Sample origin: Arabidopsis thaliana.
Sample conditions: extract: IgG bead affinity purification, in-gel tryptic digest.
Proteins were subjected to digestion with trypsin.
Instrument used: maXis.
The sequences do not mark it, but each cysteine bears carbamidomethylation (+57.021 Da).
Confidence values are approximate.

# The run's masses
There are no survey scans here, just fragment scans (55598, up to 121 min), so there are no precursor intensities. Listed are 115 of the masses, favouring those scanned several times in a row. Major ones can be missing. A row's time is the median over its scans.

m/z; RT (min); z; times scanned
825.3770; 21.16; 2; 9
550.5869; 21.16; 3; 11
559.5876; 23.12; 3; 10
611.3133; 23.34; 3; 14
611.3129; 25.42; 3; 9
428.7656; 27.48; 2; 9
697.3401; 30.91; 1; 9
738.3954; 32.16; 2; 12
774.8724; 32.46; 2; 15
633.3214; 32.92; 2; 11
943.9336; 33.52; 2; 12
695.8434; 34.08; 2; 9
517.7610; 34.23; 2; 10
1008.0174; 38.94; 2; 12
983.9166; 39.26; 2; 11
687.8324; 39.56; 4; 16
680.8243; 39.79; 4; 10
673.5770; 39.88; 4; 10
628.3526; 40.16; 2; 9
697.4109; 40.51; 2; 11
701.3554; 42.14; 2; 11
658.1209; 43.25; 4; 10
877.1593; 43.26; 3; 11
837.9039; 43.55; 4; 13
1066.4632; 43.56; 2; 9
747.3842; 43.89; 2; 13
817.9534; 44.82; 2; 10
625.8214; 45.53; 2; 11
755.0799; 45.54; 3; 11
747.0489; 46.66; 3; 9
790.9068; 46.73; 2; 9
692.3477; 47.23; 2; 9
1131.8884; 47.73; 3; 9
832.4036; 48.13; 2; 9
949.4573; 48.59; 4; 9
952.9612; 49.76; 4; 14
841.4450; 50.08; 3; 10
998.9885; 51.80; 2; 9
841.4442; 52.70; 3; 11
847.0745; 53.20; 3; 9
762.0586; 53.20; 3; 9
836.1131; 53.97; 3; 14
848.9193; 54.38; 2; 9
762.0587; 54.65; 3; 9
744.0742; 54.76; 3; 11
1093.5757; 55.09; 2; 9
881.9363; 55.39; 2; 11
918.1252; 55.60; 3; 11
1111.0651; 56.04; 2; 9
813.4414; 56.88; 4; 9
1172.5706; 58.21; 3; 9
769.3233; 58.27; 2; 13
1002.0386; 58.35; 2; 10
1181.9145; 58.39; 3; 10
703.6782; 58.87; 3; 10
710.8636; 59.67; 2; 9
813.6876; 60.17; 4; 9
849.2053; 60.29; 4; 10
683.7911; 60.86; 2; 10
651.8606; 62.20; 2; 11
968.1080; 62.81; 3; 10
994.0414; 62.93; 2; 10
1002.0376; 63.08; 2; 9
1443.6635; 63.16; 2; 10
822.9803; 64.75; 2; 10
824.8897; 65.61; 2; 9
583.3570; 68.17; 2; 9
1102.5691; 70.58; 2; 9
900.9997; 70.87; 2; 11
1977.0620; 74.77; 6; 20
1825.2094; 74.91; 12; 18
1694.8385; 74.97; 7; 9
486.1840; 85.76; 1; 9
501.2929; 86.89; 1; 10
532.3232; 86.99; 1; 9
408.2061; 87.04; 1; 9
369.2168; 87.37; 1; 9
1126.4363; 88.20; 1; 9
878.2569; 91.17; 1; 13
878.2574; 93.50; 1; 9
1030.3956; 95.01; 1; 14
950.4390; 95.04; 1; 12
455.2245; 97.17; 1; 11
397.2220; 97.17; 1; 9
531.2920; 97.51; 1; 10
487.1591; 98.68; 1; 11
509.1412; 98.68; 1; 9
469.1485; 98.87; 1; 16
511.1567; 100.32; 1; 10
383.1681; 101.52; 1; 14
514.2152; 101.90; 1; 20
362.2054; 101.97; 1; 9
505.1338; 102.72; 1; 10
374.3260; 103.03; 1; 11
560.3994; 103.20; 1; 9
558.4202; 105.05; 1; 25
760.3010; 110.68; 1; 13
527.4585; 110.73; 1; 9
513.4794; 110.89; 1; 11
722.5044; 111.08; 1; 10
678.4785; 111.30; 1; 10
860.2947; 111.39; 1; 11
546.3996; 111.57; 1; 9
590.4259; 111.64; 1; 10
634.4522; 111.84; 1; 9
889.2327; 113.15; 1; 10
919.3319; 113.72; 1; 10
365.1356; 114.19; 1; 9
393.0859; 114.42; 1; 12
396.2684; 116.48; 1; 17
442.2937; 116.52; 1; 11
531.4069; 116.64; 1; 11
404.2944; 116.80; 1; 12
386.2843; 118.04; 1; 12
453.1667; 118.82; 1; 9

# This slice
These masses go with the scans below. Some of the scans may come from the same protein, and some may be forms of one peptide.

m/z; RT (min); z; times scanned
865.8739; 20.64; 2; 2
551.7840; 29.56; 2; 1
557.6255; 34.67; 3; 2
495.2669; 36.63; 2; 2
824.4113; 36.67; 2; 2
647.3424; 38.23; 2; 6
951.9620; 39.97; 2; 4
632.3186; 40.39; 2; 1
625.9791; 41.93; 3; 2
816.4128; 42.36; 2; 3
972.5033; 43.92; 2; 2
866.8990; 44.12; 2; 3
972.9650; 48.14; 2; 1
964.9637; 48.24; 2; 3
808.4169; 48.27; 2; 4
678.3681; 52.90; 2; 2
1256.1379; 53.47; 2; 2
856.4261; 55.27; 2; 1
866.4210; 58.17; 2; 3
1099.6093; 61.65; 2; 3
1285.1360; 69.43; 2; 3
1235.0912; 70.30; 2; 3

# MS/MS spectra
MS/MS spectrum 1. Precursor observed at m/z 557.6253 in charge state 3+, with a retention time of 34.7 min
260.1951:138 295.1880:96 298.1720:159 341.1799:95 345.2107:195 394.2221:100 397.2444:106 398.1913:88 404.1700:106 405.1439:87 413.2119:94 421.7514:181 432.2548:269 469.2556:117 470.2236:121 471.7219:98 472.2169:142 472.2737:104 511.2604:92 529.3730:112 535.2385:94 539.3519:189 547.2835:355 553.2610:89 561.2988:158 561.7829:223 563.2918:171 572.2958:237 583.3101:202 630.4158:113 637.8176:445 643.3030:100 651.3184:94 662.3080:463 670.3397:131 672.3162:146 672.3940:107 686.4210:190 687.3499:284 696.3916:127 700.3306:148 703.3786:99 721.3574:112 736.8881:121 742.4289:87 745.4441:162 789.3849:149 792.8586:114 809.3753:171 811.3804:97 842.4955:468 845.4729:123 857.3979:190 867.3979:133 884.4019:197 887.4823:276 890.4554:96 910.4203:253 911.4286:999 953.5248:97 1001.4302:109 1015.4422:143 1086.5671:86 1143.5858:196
Fragment assignments:
260.20,y2
630.42,y5
745.44,y6
842.50,y7
421.75,y7²⁺
1086.57,y9
1143.59,y10
572.30,y10²⁺
637.82,y11²⁺
687.35,y12²⁺
736.89,y13²⁺
298.17,b3
397.24,b4
700.33,b7
953.52,y8-H2O
563.29,y10-H2O²⁺
341.18,int. PDK
470.22,int. EPDK
583.31,int. PDKEI
696.39,int. PDKEIL
Match: TPVVMGDEPDKEILK - 99%

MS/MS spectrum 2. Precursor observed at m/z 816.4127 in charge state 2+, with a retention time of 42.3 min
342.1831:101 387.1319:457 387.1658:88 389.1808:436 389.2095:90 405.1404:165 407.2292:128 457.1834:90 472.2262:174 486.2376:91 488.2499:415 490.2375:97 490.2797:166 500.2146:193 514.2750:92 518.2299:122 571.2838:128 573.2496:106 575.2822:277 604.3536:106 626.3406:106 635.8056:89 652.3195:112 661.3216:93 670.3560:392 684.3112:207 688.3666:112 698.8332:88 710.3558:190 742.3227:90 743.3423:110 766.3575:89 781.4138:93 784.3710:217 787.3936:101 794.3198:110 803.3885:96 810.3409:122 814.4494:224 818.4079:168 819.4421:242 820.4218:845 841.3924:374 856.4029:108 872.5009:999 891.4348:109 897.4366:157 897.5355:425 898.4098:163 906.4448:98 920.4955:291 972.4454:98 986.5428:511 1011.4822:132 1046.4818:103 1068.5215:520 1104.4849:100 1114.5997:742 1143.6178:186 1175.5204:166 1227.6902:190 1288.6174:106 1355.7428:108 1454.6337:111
Fragment assignments:
490.28,y4
872.50,y8
986.54,y9
1114.60,y10
1227.69,y11
1355.74,y12
405.14,b3
518.23,b4
387.13,b3-H2O
500.21,b4-H2O
742.32,b6-H2O
Match: EM(+15.99)QIQNPTAIMIAR - 90%

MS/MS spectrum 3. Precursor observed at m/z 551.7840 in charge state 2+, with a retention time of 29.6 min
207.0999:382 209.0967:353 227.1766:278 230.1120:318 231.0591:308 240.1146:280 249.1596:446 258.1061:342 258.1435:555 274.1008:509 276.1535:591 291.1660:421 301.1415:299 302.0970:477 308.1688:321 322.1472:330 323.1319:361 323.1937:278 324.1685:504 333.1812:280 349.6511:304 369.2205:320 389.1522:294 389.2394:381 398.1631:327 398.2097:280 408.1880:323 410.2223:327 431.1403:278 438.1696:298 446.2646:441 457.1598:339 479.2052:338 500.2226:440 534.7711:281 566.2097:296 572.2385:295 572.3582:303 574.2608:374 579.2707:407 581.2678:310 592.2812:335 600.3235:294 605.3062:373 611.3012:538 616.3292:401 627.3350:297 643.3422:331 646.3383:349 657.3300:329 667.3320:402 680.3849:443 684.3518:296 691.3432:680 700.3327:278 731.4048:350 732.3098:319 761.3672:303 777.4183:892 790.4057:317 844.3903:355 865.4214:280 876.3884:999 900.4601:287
Fragment assignments:
276.15,y2
389.24,y3
446.26,y4
646.34,y6
761.37,y7
876.39,y8
227.18,b2
258.14,y2-H2O
Match: LIDDAEGLEK - 99%

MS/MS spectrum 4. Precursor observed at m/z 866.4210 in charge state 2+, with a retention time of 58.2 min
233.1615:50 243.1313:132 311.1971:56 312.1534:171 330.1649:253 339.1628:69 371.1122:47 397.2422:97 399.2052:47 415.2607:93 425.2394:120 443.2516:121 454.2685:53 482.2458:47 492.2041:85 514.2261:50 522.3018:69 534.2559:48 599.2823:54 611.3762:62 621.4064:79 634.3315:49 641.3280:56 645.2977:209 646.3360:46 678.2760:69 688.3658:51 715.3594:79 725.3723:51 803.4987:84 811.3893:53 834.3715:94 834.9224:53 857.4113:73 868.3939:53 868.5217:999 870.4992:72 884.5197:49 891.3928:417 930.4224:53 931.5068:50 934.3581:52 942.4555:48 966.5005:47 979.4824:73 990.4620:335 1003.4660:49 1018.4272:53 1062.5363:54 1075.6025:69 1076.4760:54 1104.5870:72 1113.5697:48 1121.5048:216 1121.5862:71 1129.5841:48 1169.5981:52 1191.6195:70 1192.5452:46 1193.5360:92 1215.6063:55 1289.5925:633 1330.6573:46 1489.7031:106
Fragment assignments:
492.20,y4
678.28,y5
834.37,y7
891.39,y8
990.46,y9
1121.50,y10
1192.55,y11
1289.59,y12
645.30,y12²⁺
1489.70,y14
243.13,b2
330.16,b3
443.25,b4
312.15,b3-H2O
425.24,b4-H2O
857.41,prec-H2O²⁺
399.21,int. PAMV
Match: LESLPAMVGGVWSDDR - 99%

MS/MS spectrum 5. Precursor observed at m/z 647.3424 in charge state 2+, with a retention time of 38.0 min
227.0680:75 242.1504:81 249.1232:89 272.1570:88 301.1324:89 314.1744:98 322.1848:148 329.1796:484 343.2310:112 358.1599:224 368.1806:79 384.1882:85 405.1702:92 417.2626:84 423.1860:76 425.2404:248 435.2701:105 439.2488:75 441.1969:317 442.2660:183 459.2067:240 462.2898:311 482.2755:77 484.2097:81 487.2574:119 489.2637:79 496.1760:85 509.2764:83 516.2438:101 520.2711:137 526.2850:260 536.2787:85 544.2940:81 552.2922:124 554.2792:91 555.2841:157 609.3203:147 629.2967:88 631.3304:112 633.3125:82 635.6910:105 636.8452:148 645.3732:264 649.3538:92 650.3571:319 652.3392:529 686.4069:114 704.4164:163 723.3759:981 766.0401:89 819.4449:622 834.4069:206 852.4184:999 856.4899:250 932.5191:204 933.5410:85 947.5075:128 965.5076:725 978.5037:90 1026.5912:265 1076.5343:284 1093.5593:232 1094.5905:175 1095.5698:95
Fragment assignments:
322.18,y2
652.34,y5
723.38,y6
852.42,y7
965.51,y8
1093.56,y9
329.18,b3
442.27,b4
834.41,y7-H2O
1076.53,y9-NH3
425.24,b4-NH3
554.28,b5-NH3
242.15,int. LQ
Match: SLQLEATTQFR - 99%

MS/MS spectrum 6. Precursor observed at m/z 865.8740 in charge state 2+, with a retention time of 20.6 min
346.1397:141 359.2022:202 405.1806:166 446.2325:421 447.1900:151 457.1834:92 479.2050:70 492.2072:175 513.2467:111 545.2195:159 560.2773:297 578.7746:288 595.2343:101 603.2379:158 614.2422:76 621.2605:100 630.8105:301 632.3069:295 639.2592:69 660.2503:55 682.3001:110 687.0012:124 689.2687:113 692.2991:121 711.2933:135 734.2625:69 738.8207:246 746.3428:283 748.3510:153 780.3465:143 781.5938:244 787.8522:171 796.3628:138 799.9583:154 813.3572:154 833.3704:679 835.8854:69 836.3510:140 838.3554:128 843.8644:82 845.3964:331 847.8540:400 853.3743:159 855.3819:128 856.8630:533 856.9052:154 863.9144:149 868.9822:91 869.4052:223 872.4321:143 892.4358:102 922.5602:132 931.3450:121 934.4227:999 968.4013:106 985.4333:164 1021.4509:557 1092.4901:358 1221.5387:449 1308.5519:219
Fragment assignments:
359.20,y3
446.23,y4
560.28,y5
746.34,y7
833.37,y8
934.42,y9
1021.45,y10
1092.49,y11
1221.54,y12
1308.55,y13
639.26,b6
405.18,b4-H2O
492.21,b5-H2O
856.86,prec-H2O²⁺
Match: FSTSSEASTSDANSPSR - 99%

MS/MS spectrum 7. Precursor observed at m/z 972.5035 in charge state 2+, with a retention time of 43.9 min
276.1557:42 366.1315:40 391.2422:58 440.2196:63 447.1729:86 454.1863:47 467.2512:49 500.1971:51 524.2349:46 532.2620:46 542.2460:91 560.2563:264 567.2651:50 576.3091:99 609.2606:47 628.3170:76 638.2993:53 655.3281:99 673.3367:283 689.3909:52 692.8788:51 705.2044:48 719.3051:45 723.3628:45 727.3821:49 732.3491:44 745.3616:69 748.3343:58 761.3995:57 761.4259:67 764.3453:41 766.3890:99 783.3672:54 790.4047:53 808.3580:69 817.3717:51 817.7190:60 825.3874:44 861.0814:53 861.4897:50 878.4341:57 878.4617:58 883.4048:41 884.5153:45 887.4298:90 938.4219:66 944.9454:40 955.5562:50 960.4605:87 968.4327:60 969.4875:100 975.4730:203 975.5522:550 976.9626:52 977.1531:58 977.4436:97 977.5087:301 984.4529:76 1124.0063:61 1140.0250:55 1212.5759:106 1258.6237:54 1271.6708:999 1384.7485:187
Fragment assignments:
576.31,y5
689.39,y6
1271.67,y12
1384.75,y13
692.88,y13²⁺
447.17,b4
560.26,b5
673.34,b6
969.49,b9
542.25,b5-H2O
655.33,b6-H2O
532.26,a5
Match: ESTEILPQATNAIVTSNR - 90%

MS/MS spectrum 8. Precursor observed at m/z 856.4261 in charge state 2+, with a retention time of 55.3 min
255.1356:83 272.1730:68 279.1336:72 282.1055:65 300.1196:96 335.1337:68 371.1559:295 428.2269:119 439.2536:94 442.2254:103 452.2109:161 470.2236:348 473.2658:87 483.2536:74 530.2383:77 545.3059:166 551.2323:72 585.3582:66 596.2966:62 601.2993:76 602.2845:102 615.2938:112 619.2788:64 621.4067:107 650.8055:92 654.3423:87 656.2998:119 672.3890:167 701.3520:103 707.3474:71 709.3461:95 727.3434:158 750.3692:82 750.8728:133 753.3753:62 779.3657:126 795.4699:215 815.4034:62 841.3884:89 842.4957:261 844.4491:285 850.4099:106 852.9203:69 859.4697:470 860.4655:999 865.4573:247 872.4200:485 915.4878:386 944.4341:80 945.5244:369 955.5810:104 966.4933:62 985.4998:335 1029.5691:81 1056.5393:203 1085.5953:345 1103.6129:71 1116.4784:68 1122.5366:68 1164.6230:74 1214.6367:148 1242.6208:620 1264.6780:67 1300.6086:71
Fragment assignments:
272.17,y2
602.28,y6
701.35,y7
815.40,y8
872.42,y9
985.50,y10
1056.54,y11
1242.62,y12
300.12,b2
371.16,b3
470.22,b4
656.30,b5
727.34,b6
282.11,b2-H2O
452.21,b4-H2O
442.23,a4
428.23,int. AVWA
Match: (+42.01)-EQAVWALGNVAGDSPR - 85% or anything else - 15%

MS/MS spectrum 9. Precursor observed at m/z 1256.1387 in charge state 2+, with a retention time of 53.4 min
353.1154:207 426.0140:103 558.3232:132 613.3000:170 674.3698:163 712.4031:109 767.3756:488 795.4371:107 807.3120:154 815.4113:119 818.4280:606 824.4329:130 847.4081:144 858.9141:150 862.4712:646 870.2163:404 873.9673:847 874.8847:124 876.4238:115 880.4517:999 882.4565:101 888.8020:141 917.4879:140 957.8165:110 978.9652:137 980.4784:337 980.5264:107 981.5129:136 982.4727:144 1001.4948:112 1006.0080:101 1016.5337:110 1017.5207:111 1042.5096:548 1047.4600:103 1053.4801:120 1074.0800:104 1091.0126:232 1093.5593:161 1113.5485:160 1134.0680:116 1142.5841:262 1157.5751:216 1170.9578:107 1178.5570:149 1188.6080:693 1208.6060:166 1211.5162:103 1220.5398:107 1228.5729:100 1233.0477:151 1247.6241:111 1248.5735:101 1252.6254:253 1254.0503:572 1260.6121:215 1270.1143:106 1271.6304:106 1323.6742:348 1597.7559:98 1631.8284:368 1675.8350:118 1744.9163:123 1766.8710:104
Fragment assignments:
818.43,y8
917.49,y9
1188.61,y12
1631.83,y16
1744.92,y17
1093.56,y21²⁺
767.38,b7
880.45,b8
1252.63,b11
1323.67,b12
1675.84,b16-H2O
1247.62,prec-NH3²⁺
Match: (+26.02)-EGLQANQLPQFAPSSVPASSTVEK - 35% or anything else - 65%

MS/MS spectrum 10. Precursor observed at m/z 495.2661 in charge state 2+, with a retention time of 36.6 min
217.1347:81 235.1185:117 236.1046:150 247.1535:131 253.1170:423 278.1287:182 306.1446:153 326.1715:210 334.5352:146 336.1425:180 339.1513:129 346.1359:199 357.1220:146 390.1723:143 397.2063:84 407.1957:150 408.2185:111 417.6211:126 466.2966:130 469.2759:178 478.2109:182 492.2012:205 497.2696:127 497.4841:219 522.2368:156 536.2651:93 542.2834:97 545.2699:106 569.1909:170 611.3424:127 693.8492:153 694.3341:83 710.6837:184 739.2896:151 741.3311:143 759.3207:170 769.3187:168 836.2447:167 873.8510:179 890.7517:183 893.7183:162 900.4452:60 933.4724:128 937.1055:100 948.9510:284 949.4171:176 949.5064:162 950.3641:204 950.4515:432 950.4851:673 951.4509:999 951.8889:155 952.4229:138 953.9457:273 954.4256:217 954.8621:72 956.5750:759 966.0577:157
Fragment assignments:
536.27,y5
326.17,b3
Match: DPLKTSSNK - 25% or anything else - 75%

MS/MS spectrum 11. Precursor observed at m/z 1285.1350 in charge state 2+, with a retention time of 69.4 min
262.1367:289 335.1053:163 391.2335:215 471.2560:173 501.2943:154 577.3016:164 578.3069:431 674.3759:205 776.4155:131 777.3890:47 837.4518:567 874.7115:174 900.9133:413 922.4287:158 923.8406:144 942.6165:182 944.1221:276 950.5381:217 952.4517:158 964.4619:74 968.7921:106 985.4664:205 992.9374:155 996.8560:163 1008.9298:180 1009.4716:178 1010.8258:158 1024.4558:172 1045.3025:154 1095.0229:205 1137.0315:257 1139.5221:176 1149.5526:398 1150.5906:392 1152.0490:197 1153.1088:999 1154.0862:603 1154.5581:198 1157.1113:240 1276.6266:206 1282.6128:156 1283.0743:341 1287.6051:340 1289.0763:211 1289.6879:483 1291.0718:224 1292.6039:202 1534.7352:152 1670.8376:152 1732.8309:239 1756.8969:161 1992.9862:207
Fragment assignments:
391.23,y3
577.30,y5
837.45,y7
950.54,y8
1149.55,y22²⁺
471.26,b5
1732.83,b18
1992.99,b20
1276.63,prec-NH3²⁺
Match: TAVAQDDISGDGTTSTVIFIGELMK - 90%

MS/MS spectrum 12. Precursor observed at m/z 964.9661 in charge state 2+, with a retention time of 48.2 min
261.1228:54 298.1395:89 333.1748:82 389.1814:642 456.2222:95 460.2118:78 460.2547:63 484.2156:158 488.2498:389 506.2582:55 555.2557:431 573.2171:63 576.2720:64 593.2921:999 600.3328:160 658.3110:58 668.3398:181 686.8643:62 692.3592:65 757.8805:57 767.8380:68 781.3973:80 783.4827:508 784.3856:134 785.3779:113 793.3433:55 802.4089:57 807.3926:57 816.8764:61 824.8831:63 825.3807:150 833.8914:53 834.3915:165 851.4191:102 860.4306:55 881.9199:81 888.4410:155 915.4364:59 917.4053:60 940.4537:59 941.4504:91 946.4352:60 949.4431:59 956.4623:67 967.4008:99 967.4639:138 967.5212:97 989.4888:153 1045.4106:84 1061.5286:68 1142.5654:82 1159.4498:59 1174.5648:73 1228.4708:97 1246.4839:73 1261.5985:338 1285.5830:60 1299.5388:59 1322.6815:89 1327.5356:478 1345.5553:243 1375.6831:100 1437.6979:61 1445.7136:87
Fragment assignments:
600.33,y5
888.44,y9
989.49,y10
1174.56,y12
1261.60,y13
1445.71,y15
298.14,b3
484.22,b4
555.26,b5
668.34,b6
940.45,b9
784.39,y8-NH3
807.39,y16-H2O²⁺
456.22,a4
956.46,prec-NH3²⁺
Match: (+26.02)-EAAWAISNATSGGSPDQIK - 40% or anything else - 60%

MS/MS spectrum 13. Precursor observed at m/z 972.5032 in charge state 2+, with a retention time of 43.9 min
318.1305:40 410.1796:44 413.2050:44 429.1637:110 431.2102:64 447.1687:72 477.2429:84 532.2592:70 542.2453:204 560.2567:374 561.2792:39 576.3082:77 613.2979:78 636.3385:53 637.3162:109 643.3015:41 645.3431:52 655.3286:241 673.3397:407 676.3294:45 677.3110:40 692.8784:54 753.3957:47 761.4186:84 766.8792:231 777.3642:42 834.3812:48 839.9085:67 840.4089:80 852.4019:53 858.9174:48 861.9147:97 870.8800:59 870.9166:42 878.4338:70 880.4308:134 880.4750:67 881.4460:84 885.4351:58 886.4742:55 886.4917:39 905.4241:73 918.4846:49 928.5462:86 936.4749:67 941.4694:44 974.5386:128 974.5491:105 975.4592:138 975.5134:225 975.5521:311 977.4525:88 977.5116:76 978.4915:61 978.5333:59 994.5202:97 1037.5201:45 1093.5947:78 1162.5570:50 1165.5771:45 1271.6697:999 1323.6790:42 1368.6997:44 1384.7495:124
Same precursor as scan 7 and at about the same time. The peaks in common include that scan's b4, b5, b6, y5, y12, y13 and y13²⁺.
Fragment assignments:
477.24,y4
576.31,y5
975.51,y9
1271.67,y12
636.34,y12²⁺
1384.75,y13
692.88,y13²⁺
318.13,b3
447.17,b4
560.26,b5
673.34,b6
1368.70,b13
429.16,b4-H2O
542.25,b5-H2O
655.33,b6-H2O
880.43,b8-H2O
532.26,a5
645.34,a6
431.21,int. STEI
Match: ESTEILPQATNAIVTSNR - 90%

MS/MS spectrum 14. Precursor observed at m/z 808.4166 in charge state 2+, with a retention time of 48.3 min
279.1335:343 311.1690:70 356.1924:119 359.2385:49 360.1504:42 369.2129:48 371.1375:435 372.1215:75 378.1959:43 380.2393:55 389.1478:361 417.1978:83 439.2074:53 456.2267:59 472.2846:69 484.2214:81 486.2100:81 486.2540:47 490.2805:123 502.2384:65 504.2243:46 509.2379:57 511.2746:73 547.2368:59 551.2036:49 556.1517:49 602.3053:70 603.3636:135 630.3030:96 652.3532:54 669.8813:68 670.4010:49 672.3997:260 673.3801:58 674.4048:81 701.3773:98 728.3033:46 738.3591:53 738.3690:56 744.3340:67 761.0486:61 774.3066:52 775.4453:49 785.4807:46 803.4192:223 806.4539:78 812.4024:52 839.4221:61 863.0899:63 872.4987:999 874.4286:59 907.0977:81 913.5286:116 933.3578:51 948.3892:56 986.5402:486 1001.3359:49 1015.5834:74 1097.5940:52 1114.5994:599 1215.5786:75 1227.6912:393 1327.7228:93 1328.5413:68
Against scan 2, this peptide measures about 15.99 Da lighter. The peaks in common include that scan's y4, y8, y9, y10 and y11. Shifted by that mass: scan 2's b3 to 389.15, b4 to 502.24.
Fragment assignments:
359.24,y3
490.28,y4
603.36,y5
674.40,y6
775.45,y7
872.50,y8
986.54,y9
1114.60,y10
1227.69,y11
389.15,b3
502.24,b4
744.33,b6
1097.59,y10-NH3
371.14,b3-H2O
372.12,b3-NH3
484.22,b4-H2O
356.19,int. IQN
Match: EMQIQNPTAIMIAR - 99%

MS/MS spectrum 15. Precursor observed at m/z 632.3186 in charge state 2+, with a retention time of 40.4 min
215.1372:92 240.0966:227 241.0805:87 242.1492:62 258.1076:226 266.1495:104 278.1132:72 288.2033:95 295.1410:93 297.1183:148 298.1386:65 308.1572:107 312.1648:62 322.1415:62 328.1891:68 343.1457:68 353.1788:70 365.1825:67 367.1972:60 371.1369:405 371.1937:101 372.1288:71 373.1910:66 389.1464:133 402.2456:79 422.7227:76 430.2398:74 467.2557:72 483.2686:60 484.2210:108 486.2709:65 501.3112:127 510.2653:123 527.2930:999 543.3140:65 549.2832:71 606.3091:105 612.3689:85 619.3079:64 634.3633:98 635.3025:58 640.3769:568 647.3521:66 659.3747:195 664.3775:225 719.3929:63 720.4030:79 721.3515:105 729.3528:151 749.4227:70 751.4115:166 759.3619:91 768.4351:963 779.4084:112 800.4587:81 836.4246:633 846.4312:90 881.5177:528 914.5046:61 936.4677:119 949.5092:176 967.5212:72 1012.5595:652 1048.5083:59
Fragment assignments:
288.20,y2
402.25,y3
501.31,y4
664.38,y5
779.41,y6
836.42,y7
949.51,y8
647.35,y5-NH3
297.12,b3-H2O
Match: EGQLGDYVNLR - 90% or EQGLGDYVNLR - 5%

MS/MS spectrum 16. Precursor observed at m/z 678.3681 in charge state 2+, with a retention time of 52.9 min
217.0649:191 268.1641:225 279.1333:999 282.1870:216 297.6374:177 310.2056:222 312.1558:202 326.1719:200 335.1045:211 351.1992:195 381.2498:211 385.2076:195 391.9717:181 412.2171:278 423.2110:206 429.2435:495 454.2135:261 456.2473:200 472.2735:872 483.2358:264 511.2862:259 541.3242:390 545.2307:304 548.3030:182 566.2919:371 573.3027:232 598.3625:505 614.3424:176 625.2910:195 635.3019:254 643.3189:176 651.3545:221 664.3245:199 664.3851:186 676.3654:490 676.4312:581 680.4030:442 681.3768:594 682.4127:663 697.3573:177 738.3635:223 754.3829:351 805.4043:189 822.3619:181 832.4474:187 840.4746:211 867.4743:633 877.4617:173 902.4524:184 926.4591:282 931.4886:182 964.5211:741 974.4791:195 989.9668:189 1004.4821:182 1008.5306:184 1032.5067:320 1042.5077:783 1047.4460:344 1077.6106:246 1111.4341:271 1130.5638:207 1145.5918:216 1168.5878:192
Fragment assignments:
279.13,y2
1032.51,y9
1145.59,y10
573.30,y10²⁺
381.25,b4
867.47,b8
964.52,b9
1077.61,b10
Match: LPIGWDGKPIPY - 98%

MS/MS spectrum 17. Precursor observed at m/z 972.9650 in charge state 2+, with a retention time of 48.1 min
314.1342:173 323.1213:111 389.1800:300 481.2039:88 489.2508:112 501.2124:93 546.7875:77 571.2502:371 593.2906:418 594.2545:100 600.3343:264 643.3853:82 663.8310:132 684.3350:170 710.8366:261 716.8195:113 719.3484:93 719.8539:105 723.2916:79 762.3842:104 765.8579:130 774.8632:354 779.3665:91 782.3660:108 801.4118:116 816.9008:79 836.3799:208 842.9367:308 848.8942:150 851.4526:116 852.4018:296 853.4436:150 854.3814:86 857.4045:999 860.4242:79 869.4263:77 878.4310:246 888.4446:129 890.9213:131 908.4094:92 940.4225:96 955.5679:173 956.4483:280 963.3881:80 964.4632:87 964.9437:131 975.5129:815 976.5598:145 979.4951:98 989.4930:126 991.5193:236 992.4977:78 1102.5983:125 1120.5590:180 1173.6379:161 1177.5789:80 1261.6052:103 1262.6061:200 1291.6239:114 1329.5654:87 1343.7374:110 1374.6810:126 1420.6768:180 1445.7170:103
Fragment assignments:
600.33,y5
801.41,y8
888.44,y9
989.49,y10
1261.61,y13
1374.68,y14
1445.72,y15
314.13,b3
571.25,b5
684.34,b6
956.45,b9
878.43,y18-H2O²⁺
964.46,prec-NH3²⁺
Match: (+42.01)-EAAWAISNATSGGSPDQIK - 40% or anything else - 60%

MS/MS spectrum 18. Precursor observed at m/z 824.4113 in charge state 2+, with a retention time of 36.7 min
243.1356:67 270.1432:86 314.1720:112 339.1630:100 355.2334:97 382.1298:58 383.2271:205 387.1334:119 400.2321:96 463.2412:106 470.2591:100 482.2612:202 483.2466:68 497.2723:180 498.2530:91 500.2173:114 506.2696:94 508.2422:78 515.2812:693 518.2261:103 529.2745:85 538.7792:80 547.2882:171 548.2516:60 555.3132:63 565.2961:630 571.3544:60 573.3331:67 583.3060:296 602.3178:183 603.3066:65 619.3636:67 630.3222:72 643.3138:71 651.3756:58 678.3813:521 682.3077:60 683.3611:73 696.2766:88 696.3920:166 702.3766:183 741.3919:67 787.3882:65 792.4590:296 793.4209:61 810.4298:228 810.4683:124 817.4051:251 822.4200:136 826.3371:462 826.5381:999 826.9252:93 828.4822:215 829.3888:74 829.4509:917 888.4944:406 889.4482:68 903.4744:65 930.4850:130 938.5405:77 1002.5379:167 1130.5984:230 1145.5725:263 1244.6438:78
Compared with scan 2, the neutral mass is about 16.00 Da heavier. The peaks in common include scan 2's b4. Shifted by that mass: that scan's y4 to 506.27, y8 to 888.49, y9 to 1002.54, y10 to 1130.60.
Fragment assignments:
506.27,y4
619.36,y5
888.49,y8
1002.54,y9
1130.60,y10
518.23,b4
938.54,y9-CH4SO
387.13,b3-H2O
500.22,b4-H2O
Match: EM(+15.99)QIQNPTAIM(+15.99)IAR - 90%

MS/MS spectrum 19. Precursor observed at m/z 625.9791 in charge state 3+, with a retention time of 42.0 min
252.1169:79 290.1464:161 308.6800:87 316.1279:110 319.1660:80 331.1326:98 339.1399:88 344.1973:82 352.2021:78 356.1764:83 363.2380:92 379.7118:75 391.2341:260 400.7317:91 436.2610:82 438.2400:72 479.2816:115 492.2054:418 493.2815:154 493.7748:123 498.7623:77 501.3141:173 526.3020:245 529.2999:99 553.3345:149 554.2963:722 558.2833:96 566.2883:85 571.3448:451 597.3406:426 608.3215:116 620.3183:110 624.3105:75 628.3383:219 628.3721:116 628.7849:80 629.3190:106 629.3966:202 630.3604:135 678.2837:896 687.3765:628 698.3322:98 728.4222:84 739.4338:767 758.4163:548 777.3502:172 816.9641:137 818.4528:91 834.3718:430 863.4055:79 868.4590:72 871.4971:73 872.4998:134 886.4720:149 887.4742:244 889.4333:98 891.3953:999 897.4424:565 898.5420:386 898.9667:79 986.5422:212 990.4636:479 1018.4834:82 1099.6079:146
Compared with scan 4, the neutral mass is about 144.09 Da heavier. Recurring here: scan 4's y4, y5, y7, y8 and y9.
Fragment assignments:
290.15,y2
492.21,y4
678.28,y5
777.35,y6
834.37,y7
891.40,y8
990.46,y9
571.34,b5
739.43,b7
886.47,b8
331.13,y5-NH3²⁺
553.33,b5-H2O
868.46,b8-H2O
Match: KLESLPAM(+15.99)VGGVWSDDR - 99%

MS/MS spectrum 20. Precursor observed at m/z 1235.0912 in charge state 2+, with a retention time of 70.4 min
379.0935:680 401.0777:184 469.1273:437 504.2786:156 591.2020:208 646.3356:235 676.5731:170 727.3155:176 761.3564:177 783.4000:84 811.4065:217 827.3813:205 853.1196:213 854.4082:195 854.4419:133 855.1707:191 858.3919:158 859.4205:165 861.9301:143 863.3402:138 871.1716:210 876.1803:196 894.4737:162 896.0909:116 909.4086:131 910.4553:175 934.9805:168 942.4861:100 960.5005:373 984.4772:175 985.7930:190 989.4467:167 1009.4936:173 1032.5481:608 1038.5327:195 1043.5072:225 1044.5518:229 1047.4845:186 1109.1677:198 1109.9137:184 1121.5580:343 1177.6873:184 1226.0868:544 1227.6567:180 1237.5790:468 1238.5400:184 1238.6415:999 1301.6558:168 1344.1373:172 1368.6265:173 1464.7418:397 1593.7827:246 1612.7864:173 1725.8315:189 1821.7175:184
Compared with scan 3, this peptide measures about 1366.61 Da heavier. The peaks in common include scan 3's y6 and y7. Moved by the same mass: that scan's b2 to 1593.78 (b15 here).
Fragment assignments:
646.34,y6
761.36,y7
1301.66,y12
1464.74,y13
1725.83,y15
858.39,b9
1593.78,b15
854.41,y15-H2O²⁺
727.32,b8-NH3
1226.09,prec-H2O²⁺
Match: VTGNTGDVNFYAQLIDDAEGLEK - 90%

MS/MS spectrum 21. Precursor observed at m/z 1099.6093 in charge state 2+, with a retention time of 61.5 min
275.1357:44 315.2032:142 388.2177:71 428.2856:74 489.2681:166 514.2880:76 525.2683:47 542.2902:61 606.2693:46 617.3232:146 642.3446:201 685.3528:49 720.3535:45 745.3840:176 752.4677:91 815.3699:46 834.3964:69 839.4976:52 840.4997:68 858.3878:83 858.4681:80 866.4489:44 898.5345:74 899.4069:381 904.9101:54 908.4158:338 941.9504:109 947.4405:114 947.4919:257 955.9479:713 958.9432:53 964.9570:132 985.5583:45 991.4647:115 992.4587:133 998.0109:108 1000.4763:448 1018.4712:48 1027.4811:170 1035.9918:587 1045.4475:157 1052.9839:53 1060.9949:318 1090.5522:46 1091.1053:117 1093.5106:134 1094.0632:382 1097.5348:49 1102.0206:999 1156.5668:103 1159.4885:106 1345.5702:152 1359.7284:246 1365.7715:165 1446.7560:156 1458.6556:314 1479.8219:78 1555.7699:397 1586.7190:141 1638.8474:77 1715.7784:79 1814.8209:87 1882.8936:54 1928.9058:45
Fragment assignments:
898.53,y8
985.56,y9
1359.73,y13
1446.76,y14
752.47,b8
839.50,b9
1091.11,prec-NH3²⁺
Match: VAGLVLAQSPYGGSPIATDILR - 60% or anything else - 40%

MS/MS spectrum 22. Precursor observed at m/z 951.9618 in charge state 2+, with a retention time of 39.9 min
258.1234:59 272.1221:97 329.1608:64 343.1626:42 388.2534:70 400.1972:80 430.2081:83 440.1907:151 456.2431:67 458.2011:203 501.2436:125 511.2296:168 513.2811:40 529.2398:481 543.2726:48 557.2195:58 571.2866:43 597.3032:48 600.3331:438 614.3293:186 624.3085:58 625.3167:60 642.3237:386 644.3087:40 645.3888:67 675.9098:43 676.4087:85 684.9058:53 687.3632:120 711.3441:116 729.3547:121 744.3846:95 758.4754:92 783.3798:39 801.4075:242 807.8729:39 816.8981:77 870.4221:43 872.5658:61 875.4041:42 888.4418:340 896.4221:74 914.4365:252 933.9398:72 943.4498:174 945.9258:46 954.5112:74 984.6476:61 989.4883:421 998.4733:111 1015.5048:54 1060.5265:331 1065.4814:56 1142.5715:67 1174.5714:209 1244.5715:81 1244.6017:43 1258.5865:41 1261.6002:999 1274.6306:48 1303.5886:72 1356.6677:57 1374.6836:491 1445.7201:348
Fragment assignments:
388.25,y3
600.33,y5
687.36,y6
744.38,y7
801.41,y8
888.44,y9
989.49,y10
1060.53,y11
1174.57,y12
1261.60,y13
1374.68,y14
1445.72,y15
272.12,b3
458.20,b4
529.24,b5
642.32,b6
729.35,b7
914.44,b9
1303.59,b14
870.42,y9-H2O
1244.57,y13-NH3
1356.67,y14-H2O
440.19,b4-H2O
511.23,b5-H2O
624.31,b6-H2O
711.34,b7-H2O
896.42,b9-H2O
430.21,a4
501.24,a5
614.33,a6
943.45,prec-NH3²⁺
258.12,int. AW
329.16,int. AAW
400.20,int. AAWA
Match: EAAWAISNATSGGSPDQIK - 99%

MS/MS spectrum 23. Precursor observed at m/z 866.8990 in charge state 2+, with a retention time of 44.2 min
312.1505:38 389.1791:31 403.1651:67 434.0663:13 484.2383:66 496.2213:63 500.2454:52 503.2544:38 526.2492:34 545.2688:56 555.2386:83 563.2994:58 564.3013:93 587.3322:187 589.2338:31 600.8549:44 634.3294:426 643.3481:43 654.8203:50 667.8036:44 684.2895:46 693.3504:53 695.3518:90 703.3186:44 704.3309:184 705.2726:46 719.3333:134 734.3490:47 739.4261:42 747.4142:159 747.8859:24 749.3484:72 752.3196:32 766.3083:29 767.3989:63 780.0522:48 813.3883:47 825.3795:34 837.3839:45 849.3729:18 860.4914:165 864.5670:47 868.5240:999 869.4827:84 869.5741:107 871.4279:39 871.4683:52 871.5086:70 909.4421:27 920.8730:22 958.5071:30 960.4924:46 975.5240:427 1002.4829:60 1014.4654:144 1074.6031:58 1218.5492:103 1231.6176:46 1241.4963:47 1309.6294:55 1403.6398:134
Fragment assignments:
503.25,y4
704.33,y6
1014.47,y8
1218.55,y10
1403.64,y12
719.33,b7
312.15,b3-H2O
555.24,b6-NH3
849.37,b8-NH3
Match: SEINAGFFYSNAEQR - 90%

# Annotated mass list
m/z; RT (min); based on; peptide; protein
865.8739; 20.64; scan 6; FSTSSEASTSDANSPSR; RING-type E3 ubiquitin transferase (A0A7G2EGB7)
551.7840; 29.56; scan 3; LIDDAEGLEK; IMPA2 (or a close relative)
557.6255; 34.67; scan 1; TPVVMGDEPDKEILK; CCT6A
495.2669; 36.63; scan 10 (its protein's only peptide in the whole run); DPLKTSSNK (only a guess); PDS5D, if the peptide is right (rests on one peptide)
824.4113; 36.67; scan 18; EM(+15.99)QIQNPTAIM(+15.99)IAR; CCT6A (or a close relative)
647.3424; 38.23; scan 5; SLQLEATTQFR; IMPA2
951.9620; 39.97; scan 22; EAAWAISNATSGGSPDQIK; IMPA2
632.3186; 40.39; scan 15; EGQLGDYVNLR; RING-type E3 ubiquitin transferase (A0A7G2EGB7)
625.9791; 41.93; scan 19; KLESLPAM(+15.99)VGGVWSDDR; IMPA2
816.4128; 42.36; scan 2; EM(+15.99)QIQNPTAIMIAR; CCT6A (or a close relative)
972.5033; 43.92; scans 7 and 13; ESTEILPQATNAIVTSNR; RING-type E3 ubiquitin transferase (A0A7G2EGB7)
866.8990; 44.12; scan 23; SEINAGFFYSNAEQR; CCT6A (or a close relative)
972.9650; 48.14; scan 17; (+42.01)-EAAWAISNATSGGSPDQIK (only a guess); IMPA2, if the peptide is right
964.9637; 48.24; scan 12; (+26.02)-EAAWAISNATSGGSPDQIK (only a guess); IMPA2, if the peptide is right
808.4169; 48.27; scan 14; EMQIQNPTAIMIAR; CCT6A (or a close relative)
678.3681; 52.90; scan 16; LPIGWDGKPIPY; ATO
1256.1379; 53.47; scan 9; (+26.02)-EGLQANQLPQFAPSSVPASSTVEK (only a guess); a variant or close relative of IMPA2, if the peptide is right
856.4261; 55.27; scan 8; (+42.01)-EQAVWALGNVAGDSPR; IMPA2 (or a close relative)
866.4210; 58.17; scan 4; LESLPAMVGGVWSDDR; IMPA2
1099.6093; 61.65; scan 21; VAGLVLAQSPYGGSPIATDILR (uncertain); RING-type E3 ubiquitin transferase (A0A7G2EGB7), if the peptide is right
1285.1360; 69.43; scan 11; TAVAQDDISGDGTTSTVIFIGELMK; CCT6A (or a close relative)
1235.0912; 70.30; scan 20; VTGNTGDVNFYAQLIDDAEGLEK; IMPA2

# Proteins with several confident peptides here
- Scans 1, 2, 11, 14, 18 and 23: 4 peptides of T-complex protein 1 subunit zeta 1 (CCT6A, Q9M888). These scans cover residues 65-103, 138-152 and 245-259 of its 535 residues. 3 of the peptides could also come from a close relative.
- Scans 3, 4, 5, 8, 19, 20 and 22: 7 peptides of Importin subunit alpha-2 (IMPA2, F4JL11). These scans cover residues 75-102, 181-196, 393-411 and 453-475 of its 535 residues. 2 of the peptides could also come from a close relative. Scans 9, 12 and 17 may belong here too.
- Scans 6, 7, 13 and 15: 3 peptides of RING-type E3 ubiquitin transferase (AT9943_LOCUS9476, A0A7G2EGB7). These scans cover residues 980-1014 and 1191-1201 of its 2238 residues. Scan 21 may belong here too.